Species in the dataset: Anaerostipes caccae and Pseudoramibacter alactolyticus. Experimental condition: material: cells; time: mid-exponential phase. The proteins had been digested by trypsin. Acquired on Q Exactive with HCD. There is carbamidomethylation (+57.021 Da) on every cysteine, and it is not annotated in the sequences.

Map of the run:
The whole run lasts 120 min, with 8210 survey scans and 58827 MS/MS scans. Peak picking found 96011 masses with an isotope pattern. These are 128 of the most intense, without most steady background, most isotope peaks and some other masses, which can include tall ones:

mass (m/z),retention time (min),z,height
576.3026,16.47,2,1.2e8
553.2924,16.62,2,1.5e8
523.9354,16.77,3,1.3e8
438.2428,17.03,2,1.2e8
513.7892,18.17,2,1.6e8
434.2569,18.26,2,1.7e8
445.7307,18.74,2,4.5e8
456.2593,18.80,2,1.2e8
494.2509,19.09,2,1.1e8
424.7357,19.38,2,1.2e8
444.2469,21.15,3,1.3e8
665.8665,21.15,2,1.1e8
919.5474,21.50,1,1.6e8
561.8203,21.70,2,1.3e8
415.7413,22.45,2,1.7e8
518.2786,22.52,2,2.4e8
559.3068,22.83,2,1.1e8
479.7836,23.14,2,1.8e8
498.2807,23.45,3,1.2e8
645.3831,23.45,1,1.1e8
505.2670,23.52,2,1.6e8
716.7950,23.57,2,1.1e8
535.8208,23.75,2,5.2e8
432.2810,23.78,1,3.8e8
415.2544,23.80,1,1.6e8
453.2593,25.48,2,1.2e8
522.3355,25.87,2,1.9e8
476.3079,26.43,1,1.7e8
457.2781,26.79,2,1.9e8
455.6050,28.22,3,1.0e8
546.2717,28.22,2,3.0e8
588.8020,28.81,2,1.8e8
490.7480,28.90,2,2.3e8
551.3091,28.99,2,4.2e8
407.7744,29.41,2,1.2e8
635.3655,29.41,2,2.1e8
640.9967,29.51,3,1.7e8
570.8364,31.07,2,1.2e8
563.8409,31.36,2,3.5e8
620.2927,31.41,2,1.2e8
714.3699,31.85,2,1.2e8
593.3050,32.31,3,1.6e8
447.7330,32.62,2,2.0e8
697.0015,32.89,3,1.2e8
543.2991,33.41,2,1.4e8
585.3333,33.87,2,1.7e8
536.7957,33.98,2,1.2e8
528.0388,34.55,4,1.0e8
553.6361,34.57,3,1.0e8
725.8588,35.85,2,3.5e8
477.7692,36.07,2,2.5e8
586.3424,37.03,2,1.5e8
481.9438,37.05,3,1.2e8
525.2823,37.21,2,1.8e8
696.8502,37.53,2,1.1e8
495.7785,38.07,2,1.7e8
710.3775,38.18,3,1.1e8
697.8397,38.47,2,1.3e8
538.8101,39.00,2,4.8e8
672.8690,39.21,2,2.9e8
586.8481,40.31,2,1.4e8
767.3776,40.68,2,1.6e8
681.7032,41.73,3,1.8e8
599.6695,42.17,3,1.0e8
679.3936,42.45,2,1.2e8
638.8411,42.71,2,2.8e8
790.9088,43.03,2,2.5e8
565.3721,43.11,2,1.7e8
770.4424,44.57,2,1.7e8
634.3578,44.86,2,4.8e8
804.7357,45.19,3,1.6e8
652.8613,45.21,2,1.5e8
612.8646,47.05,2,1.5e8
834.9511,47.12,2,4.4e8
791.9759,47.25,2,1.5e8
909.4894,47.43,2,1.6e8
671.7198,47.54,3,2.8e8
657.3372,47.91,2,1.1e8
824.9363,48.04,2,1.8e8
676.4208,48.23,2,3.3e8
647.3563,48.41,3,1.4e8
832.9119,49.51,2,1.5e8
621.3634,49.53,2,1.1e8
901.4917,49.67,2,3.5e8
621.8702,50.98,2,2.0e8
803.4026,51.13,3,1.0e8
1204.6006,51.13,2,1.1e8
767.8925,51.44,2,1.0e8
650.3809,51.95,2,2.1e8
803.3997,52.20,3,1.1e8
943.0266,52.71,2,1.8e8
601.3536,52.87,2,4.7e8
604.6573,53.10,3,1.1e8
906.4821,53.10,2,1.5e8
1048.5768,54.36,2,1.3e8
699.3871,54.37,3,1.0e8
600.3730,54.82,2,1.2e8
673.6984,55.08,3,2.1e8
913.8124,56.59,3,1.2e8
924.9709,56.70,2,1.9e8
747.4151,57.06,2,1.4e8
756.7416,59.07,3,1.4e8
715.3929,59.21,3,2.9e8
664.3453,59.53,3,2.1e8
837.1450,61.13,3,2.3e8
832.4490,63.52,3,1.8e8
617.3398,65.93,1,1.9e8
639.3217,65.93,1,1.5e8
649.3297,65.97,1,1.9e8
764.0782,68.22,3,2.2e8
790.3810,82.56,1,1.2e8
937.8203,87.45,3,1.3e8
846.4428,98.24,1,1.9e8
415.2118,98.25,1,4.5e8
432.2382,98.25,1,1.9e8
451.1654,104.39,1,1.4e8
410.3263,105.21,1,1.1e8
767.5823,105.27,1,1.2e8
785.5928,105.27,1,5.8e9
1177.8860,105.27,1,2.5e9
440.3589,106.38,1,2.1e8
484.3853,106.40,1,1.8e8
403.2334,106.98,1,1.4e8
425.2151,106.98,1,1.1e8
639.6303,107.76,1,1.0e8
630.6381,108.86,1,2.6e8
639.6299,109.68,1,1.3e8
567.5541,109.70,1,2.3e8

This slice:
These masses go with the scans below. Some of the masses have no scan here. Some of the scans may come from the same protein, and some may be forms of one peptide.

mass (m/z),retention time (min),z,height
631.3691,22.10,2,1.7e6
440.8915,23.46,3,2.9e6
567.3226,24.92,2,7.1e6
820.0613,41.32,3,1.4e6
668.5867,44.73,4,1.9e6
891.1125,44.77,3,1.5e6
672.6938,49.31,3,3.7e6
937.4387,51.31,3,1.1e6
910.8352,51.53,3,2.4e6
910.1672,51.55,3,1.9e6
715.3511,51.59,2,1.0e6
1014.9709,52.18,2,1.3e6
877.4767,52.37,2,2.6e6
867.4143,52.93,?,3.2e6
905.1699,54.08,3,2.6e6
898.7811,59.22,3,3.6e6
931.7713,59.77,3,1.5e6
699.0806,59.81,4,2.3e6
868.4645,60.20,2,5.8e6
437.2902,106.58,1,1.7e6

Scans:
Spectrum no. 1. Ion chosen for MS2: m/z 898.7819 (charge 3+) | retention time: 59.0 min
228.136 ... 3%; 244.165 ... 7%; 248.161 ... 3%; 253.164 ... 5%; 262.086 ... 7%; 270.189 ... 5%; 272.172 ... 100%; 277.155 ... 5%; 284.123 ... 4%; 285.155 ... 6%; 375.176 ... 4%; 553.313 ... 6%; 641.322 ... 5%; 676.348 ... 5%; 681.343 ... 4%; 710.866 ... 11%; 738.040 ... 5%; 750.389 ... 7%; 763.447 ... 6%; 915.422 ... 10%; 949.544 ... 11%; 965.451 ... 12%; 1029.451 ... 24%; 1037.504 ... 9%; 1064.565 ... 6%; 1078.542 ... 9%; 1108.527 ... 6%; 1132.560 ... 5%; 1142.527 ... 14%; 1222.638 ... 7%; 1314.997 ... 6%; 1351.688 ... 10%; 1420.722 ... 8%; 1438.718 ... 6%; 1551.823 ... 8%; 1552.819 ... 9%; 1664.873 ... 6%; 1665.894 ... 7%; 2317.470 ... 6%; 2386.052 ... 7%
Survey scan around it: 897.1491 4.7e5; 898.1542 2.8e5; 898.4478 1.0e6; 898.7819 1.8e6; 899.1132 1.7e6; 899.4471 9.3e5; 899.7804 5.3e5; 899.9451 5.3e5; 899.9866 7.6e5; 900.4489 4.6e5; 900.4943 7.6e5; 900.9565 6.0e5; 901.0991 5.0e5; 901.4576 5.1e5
Candidate: IRPGEPLSVDSAESLINSM[Oxidation]FFDPR at M+1, very strong, 99%
Protein: DNA-directed RNA polymerase subunit beta (rpoB, B0MHE5, Anaerostipes caccae)
Ion assignments: 228.136 (int. IN) | 253.164 (b2-17) | 270.189 (b2) | 272.172 (y2) | 277.155 (b5^2) | 284.123 (int. PGE) | 553.313 (b5) | 676.348 (b13^2) | 681.343 (y5) | 710.866 (b14-18^2) | 763.447 (b7) | 949.544 (b9) | 965.451 (y8-64) | 1029.451 (y8) | 1064.565 (b10) | 1142.527 (y9) | 1222.638 (b12) | 1351.688 (b13) | 1420.722 (b14-18) | 1438.718 (b14) | 1551.823 (b15) | 1552.819 (b15 M+1) | 1664.873 (b16)

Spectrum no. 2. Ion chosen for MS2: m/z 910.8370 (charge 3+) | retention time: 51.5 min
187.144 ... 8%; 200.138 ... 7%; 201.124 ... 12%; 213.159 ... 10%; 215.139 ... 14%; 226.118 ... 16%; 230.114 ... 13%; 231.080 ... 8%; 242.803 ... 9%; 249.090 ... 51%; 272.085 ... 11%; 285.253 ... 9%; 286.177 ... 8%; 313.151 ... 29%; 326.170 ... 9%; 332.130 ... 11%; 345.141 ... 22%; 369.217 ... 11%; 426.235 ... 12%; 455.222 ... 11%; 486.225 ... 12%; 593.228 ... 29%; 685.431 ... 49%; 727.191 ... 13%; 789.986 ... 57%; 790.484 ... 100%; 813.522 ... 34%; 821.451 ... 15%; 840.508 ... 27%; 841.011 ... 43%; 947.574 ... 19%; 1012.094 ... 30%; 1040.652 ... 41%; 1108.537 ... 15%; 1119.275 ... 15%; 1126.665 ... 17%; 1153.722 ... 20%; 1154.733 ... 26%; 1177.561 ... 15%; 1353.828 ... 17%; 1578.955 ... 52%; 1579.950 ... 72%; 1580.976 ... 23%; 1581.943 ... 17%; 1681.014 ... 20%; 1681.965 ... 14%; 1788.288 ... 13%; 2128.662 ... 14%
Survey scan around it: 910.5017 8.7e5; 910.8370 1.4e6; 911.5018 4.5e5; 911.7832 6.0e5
Candidate: M[Oxidation]TTQDIETITPQSLINIKPVTAAVK at M+2, strong, 90%
Protein: DNA-directed RNA polymerase subunit beta (rpoB, B0MHE5, Anaerostipes caccae)
Ion assignments: 187.144 (int. TI-28) | 201.124 (int. SL) | 215.139 (int. TI) | 226.118 (int. PQ) | 230.114 (int. TQ) | 231.080 (b2-18) | 249.090 (b2) | 286.177 (y6-17^2) | 313.151 (int. PQS) | 332.130 (b3-18) | 345.141 (int. TQD) | 369.217 (int. PVTA) | 426.235 (int. PQSL) | 593.228 (b5) | 685.431 (y7) | 789.986 (y15^2) | 790.484 (y15^2 M+1) | 813.522 (y8) | 840.508 (y16^2) | 841.011 (y16^2 M+1) | 947.574 (y18^2) | 1012.094 (y19^2) | 1040.652 (y10) | 1153.722 (y11) | 1154.733 (y11 M+1) | 1353.828 (y13) | 1578.955 (y15) | 1579.950 (y15 M+1)

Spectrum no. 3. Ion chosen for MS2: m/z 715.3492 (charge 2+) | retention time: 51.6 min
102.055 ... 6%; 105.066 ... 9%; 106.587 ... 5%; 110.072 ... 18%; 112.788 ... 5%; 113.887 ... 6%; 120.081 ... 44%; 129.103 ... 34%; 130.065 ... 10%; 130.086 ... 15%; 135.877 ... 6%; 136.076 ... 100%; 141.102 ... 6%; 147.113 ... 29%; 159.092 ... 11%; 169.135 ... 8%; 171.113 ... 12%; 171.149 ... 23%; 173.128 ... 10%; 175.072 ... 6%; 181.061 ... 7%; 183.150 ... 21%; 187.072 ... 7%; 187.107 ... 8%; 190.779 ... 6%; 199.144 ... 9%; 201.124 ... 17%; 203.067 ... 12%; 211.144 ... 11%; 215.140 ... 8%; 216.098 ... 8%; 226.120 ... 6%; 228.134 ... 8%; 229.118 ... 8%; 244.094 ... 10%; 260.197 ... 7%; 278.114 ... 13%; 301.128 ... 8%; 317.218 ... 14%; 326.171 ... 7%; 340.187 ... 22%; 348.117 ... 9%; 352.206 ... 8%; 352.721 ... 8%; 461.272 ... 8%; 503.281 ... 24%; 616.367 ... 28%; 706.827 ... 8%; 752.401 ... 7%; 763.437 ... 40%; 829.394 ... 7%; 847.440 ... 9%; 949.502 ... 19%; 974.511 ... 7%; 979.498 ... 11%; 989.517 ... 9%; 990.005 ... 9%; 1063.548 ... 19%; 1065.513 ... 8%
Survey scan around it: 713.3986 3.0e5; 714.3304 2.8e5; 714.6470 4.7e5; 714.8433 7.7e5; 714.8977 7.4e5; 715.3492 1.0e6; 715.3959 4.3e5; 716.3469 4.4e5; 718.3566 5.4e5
Candidate: DSYNWFLGEGLK at M+1, very strong, 99%
Protein: DNA-directed RNA polymerase subunit beta (rpoB, B0MHE5, Anaerostipes caccae)
Ion assignments: 102.055 (immonium E) | 120.081 (immonium F) | 129.103 (y1-18) | 130.086 (y1-17) | 136.076 (immonium Y) | 147.113 (y1) | 159.092 (immonium W) | 171.113 (int. LG) | 175.072 (a2) | 187.072 (int. GE) | 203.067 (b2) | 244.094 (int. GEG) | 260.197 (y2) | 278.114 (int. YN) | 301.128 (int. NW) | 317.218 (y3) | 348.117 (b3-18) | 503.281 (y5) | 616.367 (y6) | 763.437 (y7) | 1063.548 (y9)

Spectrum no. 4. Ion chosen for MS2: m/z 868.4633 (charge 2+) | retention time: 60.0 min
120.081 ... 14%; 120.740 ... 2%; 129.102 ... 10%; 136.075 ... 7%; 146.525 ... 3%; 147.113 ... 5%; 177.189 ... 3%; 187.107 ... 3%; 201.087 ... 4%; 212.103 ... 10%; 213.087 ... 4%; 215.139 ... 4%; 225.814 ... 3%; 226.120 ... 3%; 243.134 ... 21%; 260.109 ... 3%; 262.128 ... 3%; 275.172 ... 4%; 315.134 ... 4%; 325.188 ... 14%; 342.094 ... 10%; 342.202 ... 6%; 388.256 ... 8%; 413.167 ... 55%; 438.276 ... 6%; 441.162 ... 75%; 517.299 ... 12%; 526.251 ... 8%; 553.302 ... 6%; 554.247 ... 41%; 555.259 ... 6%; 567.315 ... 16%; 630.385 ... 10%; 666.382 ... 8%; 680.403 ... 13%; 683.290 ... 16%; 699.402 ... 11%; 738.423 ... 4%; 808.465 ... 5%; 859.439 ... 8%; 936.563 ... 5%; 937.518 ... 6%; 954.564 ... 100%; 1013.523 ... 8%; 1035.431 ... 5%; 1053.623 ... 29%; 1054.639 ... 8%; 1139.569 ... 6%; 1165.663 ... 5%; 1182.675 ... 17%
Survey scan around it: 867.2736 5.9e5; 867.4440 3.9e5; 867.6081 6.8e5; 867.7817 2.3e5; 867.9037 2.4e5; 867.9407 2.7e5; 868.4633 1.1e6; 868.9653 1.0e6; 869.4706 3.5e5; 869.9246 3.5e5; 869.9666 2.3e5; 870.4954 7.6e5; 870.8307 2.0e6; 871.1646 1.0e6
Candidate: [Gln->pyro-Glu]-QDDVLEVPNLIEIQK, very strong, 99%
Protein: DNA-directed RNA polymerase subunit beta (rpoB, B0MHE5, Anaerostipes caccae)
Ion assignments: 129.102 (y1-18) | 147.113 (y1) | 212.103 (int. PN) | 215.139 (int. LE-28) | 243.134 (int. LE) | 275.172 (y2) | 325.188 (int. PNL) | 342.094 (b3) | 342.202 (int. VLE) | 388.256 (y3) | 413.167 (a4) | 441.162 (b4) | 517.299 (y4) | 526.251 (a5) | 554.247 (b5) | 567.315 (int. PNLIE) | 630.385 (y5) | 680.403 (int. PNLIEI) | 683.290 (b6) | 954.564 (y8) | 1053.623 (y9) | 1182.675 (y10)

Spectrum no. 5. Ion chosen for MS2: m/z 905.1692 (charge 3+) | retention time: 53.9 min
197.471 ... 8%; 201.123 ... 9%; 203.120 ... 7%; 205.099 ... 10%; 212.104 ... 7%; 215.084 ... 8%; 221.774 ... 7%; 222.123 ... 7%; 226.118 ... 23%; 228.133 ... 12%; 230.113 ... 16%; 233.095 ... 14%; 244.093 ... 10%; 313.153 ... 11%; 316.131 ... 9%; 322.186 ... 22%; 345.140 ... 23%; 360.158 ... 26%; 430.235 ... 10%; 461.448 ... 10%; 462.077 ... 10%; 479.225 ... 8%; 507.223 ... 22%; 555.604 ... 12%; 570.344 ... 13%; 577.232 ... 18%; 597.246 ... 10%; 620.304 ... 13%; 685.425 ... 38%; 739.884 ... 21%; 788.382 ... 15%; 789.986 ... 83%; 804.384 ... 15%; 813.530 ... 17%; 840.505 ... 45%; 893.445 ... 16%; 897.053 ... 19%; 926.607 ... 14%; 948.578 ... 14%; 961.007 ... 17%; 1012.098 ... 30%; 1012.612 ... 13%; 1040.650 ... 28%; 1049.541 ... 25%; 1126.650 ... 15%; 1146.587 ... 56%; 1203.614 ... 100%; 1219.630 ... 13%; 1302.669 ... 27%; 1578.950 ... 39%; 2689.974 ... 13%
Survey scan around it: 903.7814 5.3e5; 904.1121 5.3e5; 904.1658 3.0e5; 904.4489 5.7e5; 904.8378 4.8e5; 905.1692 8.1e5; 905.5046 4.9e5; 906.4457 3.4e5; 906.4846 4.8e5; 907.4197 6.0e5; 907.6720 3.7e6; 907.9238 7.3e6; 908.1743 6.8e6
Candidate: MTTQDIETITPQSLINIKPVTAAVK at M+1, strong, 90%
Protein: DNA-directed RNA polymerase subunit beta (rpoB, B0MHE5, Anaerostipes caccae)
Ion assignments: 205.099 (a2) | 215.084 (b2-18) | 233.095 (b2) | 313.153 (int. PQS) | 316.131 (b3-18) | 345.140 (int. TQD) | 577.232 (b5) | 685.425 (y7) | 789.986 (y15^2) | 813.530 (y8) | 840.505 (y16^2) | 897.053 (y17^2) | 926.607 (y9) | 1012.098 (y19^2) | 1040.650 (y10) | 1578.950 (y15)

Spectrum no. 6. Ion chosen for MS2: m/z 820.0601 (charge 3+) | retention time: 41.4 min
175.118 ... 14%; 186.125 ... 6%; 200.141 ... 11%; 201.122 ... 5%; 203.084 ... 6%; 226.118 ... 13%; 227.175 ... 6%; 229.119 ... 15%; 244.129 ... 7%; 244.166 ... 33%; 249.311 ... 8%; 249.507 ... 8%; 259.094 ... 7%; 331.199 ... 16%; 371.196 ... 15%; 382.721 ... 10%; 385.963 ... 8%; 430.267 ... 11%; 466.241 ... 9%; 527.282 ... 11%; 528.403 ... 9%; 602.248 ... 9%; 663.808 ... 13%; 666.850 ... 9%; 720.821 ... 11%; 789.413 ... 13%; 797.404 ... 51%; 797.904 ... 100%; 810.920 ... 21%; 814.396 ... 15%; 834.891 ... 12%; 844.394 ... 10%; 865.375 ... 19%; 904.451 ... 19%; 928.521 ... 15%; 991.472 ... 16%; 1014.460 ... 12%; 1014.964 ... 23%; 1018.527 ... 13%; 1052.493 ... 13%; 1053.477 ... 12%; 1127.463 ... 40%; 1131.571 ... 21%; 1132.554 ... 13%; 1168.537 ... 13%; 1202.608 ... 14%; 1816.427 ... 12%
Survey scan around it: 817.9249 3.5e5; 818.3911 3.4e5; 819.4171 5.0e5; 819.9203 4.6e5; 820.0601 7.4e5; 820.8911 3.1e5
Candidate: FREDTSEFDKANLDLMDVSPK at M+1, very strong, 99%
Protein: DNA-directed RNA polymerase subunit beta (rpoB, B0MHE5, Anaerostipes caccae)
Ion assignments: 244.166 (y2) | 331.199 (y3) | 430.267 (y4) | 527.282 (y5-18) | 663.808 (b11^2) | 720.821 (b12^2) | 789.413 (y7) | 834.891 (b14^2) | 865.375 (b7) | 904.451 (y8) | 1014.460 (b17^2) | 1014.964 (b17^2 M+1) | 1127.463 (b9) | 1131.571 (y10) | 1202.608 (y11)

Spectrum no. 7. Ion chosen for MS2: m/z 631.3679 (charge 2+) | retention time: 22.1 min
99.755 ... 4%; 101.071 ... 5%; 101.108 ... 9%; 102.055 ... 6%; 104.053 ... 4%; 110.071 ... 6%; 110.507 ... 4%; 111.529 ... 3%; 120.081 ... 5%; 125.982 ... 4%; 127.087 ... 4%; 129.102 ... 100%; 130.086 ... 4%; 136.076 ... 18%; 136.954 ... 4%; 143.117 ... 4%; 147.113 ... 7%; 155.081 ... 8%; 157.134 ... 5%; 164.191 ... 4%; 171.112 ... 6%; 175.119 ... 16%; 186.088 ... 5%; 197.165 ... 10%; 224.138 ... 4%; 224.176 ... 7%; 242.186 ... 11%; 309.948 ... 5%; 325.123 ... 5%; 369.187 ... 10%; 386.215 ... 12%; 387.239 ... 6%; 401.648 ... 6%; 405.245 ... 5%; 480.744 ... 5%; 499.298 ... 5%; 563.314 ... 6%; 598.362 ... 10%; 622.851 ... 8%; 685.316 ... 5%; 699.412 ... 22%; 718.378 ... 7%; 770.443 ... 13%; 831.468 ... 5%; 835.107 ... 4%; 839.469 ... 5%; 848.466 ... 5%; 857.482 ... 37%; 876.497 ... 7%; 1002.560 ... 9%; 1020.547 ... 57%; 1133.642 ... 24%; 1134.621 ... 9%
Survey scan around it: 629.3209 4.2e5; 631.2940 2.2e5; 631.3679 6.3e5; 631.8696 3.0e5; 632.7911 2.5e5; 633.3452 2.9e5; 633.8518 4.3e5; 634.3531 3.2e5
Candidate: KLYSATVIPNR, very strong, 99%
Protein: DNA-directed RNA polymerase subunit beta (rpoB, B0MHE5, Anaerostipes caccae)
Ion assignments: 101.108 (a1) | 136.076 (immonium Y) | 175.119 (y1) | 224.176 (b2-18) | 242.186 (b2) | 369.187 (y3-17) | 386.215 (y3) | 387.239 (b3-18) | 405.245 (b3) | 499.298 (y4) | 563.314 (b5) | 598.362 (y5) | 622.851 (precursor-17^2) | 699.412 (y6) | 770.443 (y7) | 839.469 (y8-18) | 857.482 (y8) | 1020.547 (y9) | 1133.642 (y10)

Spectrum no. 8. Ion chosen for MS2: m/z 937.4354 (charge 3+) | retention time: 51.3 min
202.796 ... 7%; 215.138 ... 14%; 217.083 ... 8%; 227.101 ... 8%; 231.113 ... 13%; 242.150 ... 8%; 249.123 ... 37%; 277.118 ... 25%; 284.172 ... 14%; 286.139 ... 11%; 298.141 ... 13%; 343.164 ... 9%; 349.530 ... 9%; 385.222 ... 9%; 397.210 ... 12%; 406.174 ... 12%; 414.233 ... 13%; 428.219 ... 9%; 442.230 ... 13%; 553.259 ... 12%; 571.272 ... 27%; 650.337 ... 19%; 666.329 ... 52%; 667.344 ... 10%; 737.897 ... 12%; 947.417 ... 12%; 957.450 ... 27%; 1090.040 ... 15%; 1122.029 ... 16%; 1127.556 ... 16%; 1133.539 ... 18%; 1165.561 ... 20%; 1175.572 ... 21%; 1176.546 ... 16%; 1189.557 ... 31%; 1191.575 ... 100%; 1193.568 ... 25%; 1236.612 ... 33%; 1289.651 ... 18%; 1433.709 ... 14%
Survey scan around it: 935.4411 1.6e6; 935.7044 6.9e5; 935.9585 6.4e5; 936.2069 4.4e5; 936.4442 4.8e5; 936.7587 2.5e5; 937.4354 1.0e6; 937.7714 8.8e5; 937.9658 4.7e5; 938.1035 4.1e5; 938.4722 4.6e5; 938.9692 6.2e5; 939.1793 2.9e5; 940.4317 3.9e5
Candidate: EFFGSSQLSQFM[Oxidation]DHNNPLSELTHK at M+1, moderate, 80%; alternatively other, very weak, 20%
Protein: DNA-directed RNA polymerase subunit beta (rpoB, B0MHE5, Anaerostipes caccae), if the peptide is right
Ion assignments: 249.123 (a2) | 277.118 (b2) | 284.172 (y2) | 385.222 (y3) | 406.174 (b3-18) | 414.233 (y7^2) | 957.450 (y16^2) | 1193.568 (y21^2) | 1289.651 (y11)

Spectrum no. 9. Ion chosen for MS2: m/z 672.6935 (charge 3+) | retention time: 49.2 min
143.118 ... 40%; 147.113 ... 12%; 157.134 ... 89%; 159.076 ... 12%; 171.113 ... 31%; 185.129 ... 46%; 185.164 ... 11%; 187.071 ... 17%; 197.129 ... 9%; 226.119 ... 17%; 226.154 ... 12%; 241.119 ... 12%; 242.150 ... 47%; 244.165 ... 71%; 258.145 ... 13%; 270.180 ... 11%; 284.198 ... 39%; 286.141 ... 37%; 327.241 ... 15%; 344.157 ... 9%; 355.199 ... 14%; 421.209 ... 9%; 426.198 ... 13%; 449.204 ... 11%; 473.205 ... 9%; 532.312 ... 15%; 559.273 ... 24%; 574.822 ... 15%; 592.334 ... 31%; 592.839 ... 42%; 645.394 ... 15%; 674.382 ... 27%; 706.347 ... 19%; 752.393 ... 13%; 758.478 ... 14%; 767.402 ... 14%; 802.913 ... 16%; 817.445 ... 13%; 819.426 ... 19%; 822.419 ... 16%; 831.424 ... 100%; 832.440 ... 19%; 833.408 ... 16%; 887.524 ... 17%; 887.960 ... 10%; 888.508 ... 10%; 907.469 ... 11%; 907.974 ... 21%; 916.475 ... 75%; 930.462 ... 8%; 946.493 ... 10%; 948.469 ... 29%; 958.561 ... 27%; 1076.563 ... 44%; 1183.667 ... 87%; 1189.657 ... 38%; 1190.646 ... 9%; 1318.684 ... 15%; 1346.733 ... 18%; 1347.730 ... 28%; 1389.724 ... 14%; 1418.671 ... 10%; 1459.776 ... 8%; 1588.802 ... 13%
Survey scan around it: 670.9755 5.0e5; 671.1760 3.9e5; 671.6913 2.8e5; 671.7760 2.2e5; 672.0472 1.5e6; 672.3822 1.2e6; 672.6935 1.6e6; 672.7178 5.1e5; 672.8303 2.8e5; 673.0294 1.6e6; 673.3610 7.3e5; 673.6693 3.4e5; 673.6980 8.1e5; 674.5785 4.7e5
Candidate: ALGIGTNAEIKELFGEEPK, very strong, 99%
Protein: DNA-directed RNA polymerase subunit beta (rpoB, B0MHE5, Anaerostipes caccae)
Ion assignments: 143.118 (int. LG-28) | 147.113 (y1) | 157.134 (a2) | 159.076 (int. GT) | 171.113 (int. LG) | 185.129 (b2) | 187.071 (int. GE) | 226.154 (y2-18) | 242.150 (b3) | 244.165 (y2) | 258.145 (int. KE) | 284.198 (int. LGI) | 344.157 (int. GTNA) | 355.199 (y3-18) | 559.273 (y5) | 706.347 (y6) | 752.393 (y13^2) | 802.913 (y14^2) | 819.426 (y7) | 822.419 (y15-18^2) | 831.424 (y15^2) | 887.960 (y16^2) | 907.469 (y17-18^2) | 907.974 (y17-18^2 M+1) | 916.475 (y17^2) | 930.462 (y8-18) | 948.469 (y8) | 1076.563 (y9) | 1189.657 (y10) | 1318.684 (y11) | 1389.724 (y12)

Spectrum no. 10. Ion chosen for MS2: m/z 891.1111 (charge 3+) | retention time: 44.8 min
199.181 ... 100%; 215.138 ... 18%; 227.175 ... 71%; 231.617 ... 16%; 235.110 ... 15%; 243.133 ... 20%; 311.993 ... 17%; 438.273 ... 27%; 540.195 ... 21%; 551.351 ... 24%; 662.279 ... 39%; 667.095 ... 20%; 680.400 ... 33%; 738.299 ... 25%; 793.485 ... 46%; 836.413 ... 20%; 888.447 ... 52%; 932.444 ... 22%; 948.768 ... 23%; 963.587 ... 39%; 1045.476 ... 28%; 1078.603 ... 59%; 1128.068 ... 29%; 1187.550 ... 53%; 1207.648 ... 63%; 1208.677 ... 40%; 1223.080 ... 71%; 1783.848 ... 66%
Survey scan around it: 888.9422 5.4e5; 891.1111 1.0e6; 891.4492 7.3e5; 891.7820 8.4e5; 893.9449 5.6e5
Candidate: ILASMEKDPSDNYEDGLLELYKK, strong, 90%
Protein: DNA-directed RNA polymerase subunit beta (rpoB, B0MHE5, Anaerostipes caccae)
Ion assignments: 199.181 (a2) | 215.138 (int. LE-28) | 227.175 (b2) | 243.133 (int. LE) | 438.273 (y3) | 551.351 (y4) | 680.400 (y5) | 793.485 (y6) | 888.447 (b8) | 963.587 (y8) | 1078.603 (y9) | 1187.550 (b11) | 1207.648 (y10) | 1223.080 (y21^2) | 1783.848 (y15)

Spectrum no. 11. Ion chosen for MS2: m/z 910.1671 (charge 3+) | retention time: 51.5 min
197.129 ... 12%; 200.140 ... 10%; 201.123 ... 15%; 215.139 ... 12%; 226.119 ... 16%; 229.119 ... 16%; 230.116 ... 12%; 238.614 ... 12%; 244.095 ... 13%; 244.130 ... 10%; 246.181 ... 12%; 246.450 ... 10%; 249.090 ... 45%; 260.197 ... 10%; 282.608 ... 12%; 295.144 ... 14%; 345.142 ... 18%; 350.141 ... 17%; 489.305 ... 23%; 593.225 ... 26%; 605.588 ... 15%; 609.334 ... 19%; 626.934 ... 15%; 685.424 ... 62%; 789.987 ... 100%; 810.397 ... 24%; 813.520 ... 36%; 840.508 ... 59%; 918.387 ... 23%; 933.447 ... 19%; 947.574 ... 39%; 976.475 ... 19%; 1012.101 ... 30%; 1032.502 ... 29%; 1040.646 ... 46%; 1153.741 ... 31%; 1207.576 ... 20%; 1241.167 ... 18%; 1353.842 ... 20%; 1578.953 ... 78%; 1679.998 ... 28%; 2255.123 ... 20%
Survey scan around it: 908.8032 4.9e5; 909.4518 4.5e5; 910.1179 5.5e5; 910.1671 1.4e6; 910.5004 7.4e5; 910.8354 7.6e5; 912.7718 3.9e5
Candidate: M[Oxidation]TTQDIETITPQSLINIKPVTAAVK, very strong, 99%
Protein: DNA-directed RNA polymerase subunit beta (rpoB, B0MHE5, Anaerostipes caccae)
Ion assignments: 197.129 (int. PV) | 201.123 (int. SL) | 215.139 (int. TI) | 226.119 (int. PQ) | 229.119 (int. DI) | 230.116 (int. TQ) | 244.095 (int. QD) | 244.130 (int. TAA) | 246.181 (y2) | 249.090 (b2) | 345.142 (int. TQD) | 350.141 (b3) | 489.305 (y5) | 593.225 (b5) | 685.424 (y7) | 789.987 (y15^2) | 813.520 (y8) | 840.508 (y16^2) | 918.387 (b8-18) | 947.574 (y18^2) | 1012.101 (y19^2) | 1040.646 (y10) | 1153.741 (y11) | 1353.842 (y13) | 1578.953 (y15) | 1679.998 (y16)

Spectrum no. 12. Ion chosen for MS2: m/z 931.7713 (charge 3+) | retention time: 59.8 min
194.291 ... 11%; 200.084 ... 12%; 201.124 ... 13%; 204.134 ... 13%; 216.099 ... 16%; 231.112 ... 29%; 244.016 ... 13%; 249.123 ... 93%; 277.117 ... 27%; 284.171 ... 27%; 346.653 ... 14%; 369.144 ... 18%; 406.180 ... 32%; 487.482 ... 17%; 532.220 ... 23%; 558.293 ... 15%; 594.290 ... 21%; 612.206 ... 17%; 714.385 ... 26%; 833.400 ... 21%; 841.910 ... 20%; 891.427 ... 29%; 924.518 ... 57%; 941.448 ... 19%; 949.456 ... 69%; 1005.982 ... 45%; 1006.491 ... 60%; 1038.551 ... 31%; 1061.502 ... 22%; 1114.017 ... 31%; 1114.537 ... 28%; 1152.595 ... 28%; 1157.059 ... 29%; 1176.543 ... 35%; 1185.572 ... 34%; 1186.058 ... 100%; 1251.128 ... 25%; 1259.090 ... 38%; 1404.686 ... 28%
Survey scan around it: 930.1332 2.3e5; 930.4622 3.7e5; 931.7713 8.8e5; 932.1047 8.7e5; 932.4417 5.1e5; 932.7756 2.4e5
Candidate: EFFGSSQLSQFMDHNNPLSELTHK, very strong, 99%
Protein: DNA-directed RNA polymerase subunit beta (rpoB, B0MHE5, Anaerostipes caccae)
Ion assignments: 201.124 (int. LS) | 216.099 (int. SQ) | 249.123 (a2) | 277.117 (b2) | 284.171 (y2) | 406.180 (b3-18) | 714.385 (y6) | 833.400 (y14-17^2) | 841.910 (y14^2) | 924.518 (y8) | 949.456 (y16^2) | 1005.982 (y17^2) | 1006.491 (y17^2 M+1) | 1038.551 (y9) | 1061.502 (y18-17^2) | 1152.595 (y10) | 1157.059 (y20^2) | 1176.543 (y21-18^2) | 1185.572 (y21^2) | 1259.090 (y22^2) | 1404.686 (y12)

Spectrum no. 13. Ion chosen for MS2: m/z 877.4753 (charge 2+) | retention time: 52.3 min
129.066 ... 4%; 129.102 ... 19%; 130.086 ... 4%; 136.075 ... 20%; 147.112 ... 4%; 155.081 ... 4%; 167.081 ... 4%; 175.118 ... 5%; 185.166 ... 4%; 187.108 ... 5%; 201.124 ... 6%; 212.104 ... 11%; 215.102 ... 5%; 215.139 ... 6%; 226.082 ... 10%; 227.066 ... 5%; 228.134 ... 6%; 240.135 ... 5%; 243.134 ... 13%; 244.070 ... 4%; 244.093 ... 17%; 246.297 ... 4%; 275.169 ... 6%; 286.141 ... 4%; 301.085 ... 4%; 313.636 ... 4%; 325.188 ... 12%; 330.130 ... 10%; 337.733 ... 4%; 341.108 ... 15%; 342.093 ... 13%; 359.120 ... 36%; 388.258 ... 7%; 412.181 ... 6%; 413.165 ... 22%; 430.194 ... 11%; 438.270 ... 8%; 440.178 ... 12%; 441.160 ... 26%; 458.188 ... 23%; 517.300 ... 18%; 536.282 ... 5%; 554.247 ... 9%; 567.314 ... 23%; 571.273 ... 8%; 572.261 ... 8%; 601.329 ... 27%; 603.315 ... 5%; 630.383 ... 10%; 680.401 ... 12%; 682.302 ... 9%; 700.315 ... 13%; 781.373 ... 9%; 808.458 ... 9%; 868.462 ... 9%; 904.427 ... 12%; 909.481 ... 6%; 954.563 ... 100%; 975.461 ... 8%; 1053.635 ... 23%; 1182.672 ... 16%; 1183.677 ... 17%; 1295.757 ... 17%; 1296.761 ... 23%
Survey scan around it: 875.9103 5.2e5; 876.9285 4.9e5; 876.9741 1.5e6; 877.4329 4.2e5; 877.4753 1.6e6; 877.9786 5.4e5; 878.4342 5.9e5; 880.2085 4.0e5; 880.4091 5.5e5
Candidate: QDDVLEVPNLIEIQK at M+1, very strong, 99%
Protein: DNA-directed RNA polymerase subunit beta (rpoB, B0MHE5, Anaerostipes caccae)
Ion assignments: 129.102 (y1-18) | 130.086 (y1-17) | 147.112 (y1) | 187.108 (int. DV-28) | 212.104 (int. PN) | 215.102 (int. DV) | 215.139 (int. LE-28) | 226.082 (b2-18) | 227.066 (b2-17) | 228.134 (int. NL) | 243.134 (int. LE) | 244.093 (b2) | 275.169 (y2) | 325.188 (int. PNL) | 330.130 (int. DDV) | 341.108 (b3-18) | 342.093 (b3-17) | 359.120 (b3) | 388.258 (y3) | 430.194 (a4) | 438.270 (int. PNLI) | 440.178 (b4-18) | 441.160 (b4-17) | 458.188 (b4) | 517.300 (y4) | 554.247 (b5-17) | 567.314 (int. PNLIE) | 571.273 (b5) | 630.383 (y5) | 680.401 (int. PNLIEI) | 682.302 (b6-18) | 700.315 (b6) | 781.373 (b7-18) | 868.462 (precursor-17^2) | 954.563 (y8) | 1053.635 (y9) | 1182.672 (y10) | 1183.677 (y10 M+1) | 1295.757 (y11) | 1296.761 (y11 M+1)

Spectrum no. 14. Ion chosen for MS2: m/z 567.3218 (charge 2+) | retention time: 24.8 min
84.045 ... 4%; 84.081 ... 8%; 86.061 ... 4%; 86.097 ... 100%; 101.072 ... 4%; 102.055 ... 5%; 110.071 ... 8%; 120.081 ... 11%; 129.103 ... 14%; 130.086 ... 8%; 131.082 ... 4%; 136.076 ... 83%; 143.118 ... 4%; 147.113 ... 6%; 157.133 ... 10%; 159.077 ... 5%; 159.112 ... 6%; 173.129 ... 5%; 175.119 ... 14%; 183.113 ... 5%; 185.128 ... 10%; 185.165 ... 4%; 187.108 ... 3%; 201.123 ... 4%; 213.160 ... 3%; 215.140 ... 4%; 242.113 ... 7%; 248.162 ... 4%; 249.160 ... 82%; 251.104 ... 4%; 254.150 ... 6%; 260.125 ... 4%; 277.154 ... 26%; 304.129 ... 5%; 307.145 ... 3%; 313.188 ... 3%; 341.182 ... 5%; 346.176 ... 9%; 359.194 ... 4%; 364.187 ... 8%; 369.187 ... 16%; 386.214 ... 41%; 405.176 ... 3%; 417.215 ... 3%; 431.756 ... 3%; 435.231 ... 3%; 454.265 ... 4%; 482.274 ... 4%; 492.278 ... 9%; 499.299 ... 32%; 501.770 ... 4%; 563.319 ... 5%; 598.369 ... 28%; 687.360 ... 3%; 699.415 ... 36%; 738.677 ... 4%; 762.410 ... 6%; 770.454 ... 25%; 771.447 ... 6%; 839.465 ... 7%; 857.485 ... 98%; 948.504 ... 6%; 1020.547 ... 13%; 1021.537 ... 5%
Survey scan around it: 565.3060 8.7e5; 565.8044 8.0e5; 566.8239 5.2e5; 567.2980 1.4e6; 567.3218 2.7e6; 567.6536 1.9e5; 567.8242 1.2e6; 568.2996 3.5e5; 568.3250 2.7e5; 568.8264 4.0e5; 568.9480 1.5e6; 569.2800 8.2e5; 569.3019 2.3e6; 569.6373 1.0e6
Against scan 7, the neutral mass is about 128.09 Da lighter. The peaks in common include that scan's y1, y3, y4, y5, y6, y7, y8 and y9. Shifted by that mass: scan 7's b3 to 277.154 (b2 here).
Candidate: LYSATVIPNR, very strong, 99%
Protein: DNA-directed RNA polymerase subunit beta (rpoB, B0MHE5, Anaerostipes caccae)
Ion assignments: 86.097 (immonium L/I) | 131.082 (int. SA-28) | 136.076 (immonium Y) | 159.077 (int. SA) | 173.129 (int. TV-28) | 175.119 (y1) | 183.113 (int. TV-18) | 185.165 (int. VI-28) | 201.123 (int. TV) | 213.160 (int. VI) | 242.113 (int. SAT-18) | 249.160 (a2) | 251.104 (int. YS) | 260.125 (int. SAT) | 277.154 (b2) | 346.176 (b3-18) | 359.194 (int. SATV) | 364.187 (b3) | 369.187 (y3-17) | 386.214 (y3) | 417.215 (b4-18) | 482.274 (y4-17) | 499.299 (y4) | 501.770 (y9-18^2) | 598.369 (y5) | 699.415 (y6) | 770.454 (y7) | 857.485 (y8) | 1020.547 (y9)

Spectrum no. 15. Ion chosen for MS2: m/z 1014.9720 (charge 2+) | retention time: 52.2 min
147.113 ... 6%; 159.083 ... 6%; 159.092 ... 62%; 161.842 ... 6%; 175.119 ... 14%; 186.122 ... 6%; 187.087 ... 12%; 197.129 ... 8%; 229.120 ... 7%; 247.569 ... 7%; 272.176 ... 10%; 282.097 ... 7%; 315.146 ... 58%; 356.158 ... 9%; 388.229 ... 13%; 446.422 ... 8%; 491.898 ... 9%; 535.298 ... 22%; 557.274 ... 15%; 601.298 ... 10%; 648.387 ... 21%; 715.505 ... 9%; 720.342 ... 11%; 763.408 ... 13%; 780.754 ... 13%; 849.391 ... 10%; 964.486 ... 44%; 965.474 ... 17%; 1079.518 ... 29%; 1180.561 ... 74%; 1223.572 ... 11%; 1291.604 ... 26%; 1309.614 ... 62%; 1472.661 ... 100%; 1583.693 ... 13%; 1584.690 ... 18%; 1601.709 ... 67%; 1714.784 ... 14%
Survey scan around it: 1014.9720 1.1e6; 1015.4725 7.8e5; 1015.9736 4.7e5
Candidate: GAWLEYETDSNDIFNVR, very strong, 99%
Protein: DNA-directed RNA polymerase subunit beta (rpoB, B0MHE5, Anaerostipes caccae)
Ion assignments: 159.092 (immonium W) | 175.119 (y1) | 229.120 (int. DI) | 315.146 (b3) | 388.229 (y3) | 535.298 (y4) | 557.274 (b5) | 648.387 (y5) | 720.342 (b6) | 763.408 (y6) | 849.391 (b7) | 964.486 (y8) | 1079.518 (y9) | 1180.561 (y10) | 1291.604 (y11-18) | 1309.614 (y11) | 1472.661 (y12) | 1583.693 (y13-18) | 1584.690 (y13-17) | 1601.709 (y13) | 1714.784 (y14)

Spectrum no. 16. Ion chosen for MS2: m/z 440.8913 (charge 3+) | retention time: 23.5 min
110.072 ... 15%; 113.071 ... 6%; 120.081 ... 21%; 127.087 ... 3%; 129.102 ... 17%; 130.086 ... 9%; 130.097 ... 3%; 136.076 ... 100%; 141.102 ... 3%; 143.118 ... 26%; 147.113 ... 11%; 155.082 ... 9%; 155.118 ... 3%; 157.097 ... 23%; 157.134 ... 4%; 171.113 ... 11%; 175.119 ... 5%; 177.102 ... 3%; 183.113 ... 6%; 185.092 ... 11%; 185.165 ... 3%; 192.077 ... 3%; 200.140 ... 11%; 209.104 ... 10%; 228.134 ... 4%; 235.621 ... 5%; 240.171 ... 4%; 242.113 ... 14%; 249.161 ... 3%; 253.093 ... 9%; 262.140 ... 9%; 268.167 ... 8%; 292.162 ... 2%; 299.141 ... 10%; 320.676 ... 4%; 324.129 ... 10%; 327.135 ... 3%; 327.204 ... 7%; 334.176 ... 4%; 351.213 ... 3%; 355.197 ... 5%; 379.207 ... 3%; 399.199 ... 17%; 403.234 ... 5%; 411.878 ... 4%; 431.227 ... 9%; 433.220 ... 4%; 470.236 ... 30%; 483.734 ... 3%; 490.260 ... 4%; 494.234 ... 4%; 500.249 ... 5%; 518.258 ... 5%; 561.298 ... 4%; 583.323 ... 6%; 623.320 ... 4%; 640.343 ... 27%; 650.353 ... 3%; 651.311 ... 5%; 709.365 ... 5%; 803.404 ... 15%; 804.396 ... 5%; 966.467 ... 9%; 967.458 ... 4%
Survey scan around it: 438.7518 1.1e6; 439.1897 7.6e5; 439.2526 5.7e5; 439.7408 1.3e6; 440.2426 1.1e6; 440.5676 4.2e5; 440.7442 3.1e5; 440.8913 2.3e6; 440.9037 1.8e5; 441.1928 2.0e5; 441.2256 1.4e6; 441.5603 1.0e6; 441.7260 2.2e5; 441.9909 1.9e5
Candidate: SPGIYYGIAHDK, very strong, 99%
Protein: DNA-directed RNA polymerase subunit beta (rpoB, B0MHE5, Anaerostipes caccae)
Ion assignments: 110.072 (immonium H) | 127.087 (int. PG-28) | 129.102 (y1-18) | 130.086 (y1-17) | 136.076 (immonium Y) | 143.118 (int. GI-28) | 147.113 (y1) | 155.082 (int. PG) | 157.097 (a2) | 171.113 (int. GI) | 185.092 (b2) | 209.104 (int. AH) | 235.621 (y4^2) | 242.113 (b3) | 253.093 (int. HD) | 262.140 (y2) | 268.167 (int. PGI) | 292.162 (y5^2) | 299.141 (int. YY-28) | 320.676 (y6^2) | 324.129 (int. AHD) | 327.135 (int. YY) | 327.204 (a4) | 334.176 (int. GIY) | 355.197 (b4) | 379.207 (int. GIAH) | 399.199 (y3) | 411.878 (y11^3) | 431.227 (int. PGIY) | 470.236 (y4) | 483.734 (y8^2) | 500.249 (b5-18) | 518.258 (b5) | 583.323 (y5) | 623.320 (y6-17) | 640.343 (y6) | 651.311 (int. PGIYYG) | 803.404 (y7) | 966.467 (y8)

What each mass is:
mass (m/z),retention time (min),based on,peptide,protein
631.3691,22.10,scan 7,KLYSATVIPNR,rpoB
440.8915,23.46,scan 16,SPGIYYGIAHDK,rpoB
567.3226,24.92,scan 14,LYSATVIPNR,rpoB
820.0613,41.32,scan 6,FREDTSEFDKANLDLMDVSPK at M+1,rpoB
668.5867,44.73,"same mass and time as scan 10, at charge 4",ILASMEKDPSDNYEDGLLELYKK,rpoB
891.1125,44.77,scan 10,ILASMEKDPSDNYEDGLLELYKK,rpoB
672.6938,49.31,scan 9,ALGIGTNAEIKELFGEEPK,rpoB
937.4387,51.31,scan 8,EFFGSSQLSQFM[Oxidation]DHNNPLSELTHK at M+1 (uncertain),"rpoB, if the peptide is right"
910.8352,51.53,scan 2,M[Oxidation]TTQDIETITPQSLINIKPVTAAVK at M+2,rpoB
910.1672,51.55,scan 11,M[Oxidation]TTQDIETITPQSLINIKPVTAAVK,rpoB
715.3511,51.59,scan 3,DSYNWFLGEGLK at M+1,rpoB
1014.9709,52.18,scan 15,GAWLEYETDSNDIFNVR,rpoB
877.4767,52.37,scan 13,QDDVLEVPNLIEIQK at M+1,rpoB
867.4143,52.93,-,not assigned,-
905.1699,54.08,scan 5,MTTQDIETITPQSLINIKPVTAAVK at M+1,rpoB
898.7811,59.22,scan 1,IRPGEPLSVDSAESLINSM[Oxidation]FFDPR at M+1,rpoB
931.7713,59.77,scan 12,EFFGSSQLSQFMDHNNPLSELTHK,rpoB
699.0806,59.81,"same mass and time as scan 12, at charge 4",EFFGSSQLSQFMDHNNPLSELTHK,rpoB
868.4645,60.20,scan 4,[Gln->pyro-Glu]-QDDVLEVPNLIEIQK,rpoB
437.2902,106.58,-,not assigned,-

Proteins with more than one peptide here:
- Scans 1, 2, 3, 4, 5, 6, 7, 9, 10, 11, 12, 13, 14, 15 and 16: 12 peptides of DNA-directed RNA polymerase subunit beta (rpoB, B0MHE5, Anaerostipes caccae). These scans cover residues 56-82, 179-190, 194-221, 236-301, 493-541 and 657-677 of its 1300 residues. Scan 8 may belong here too.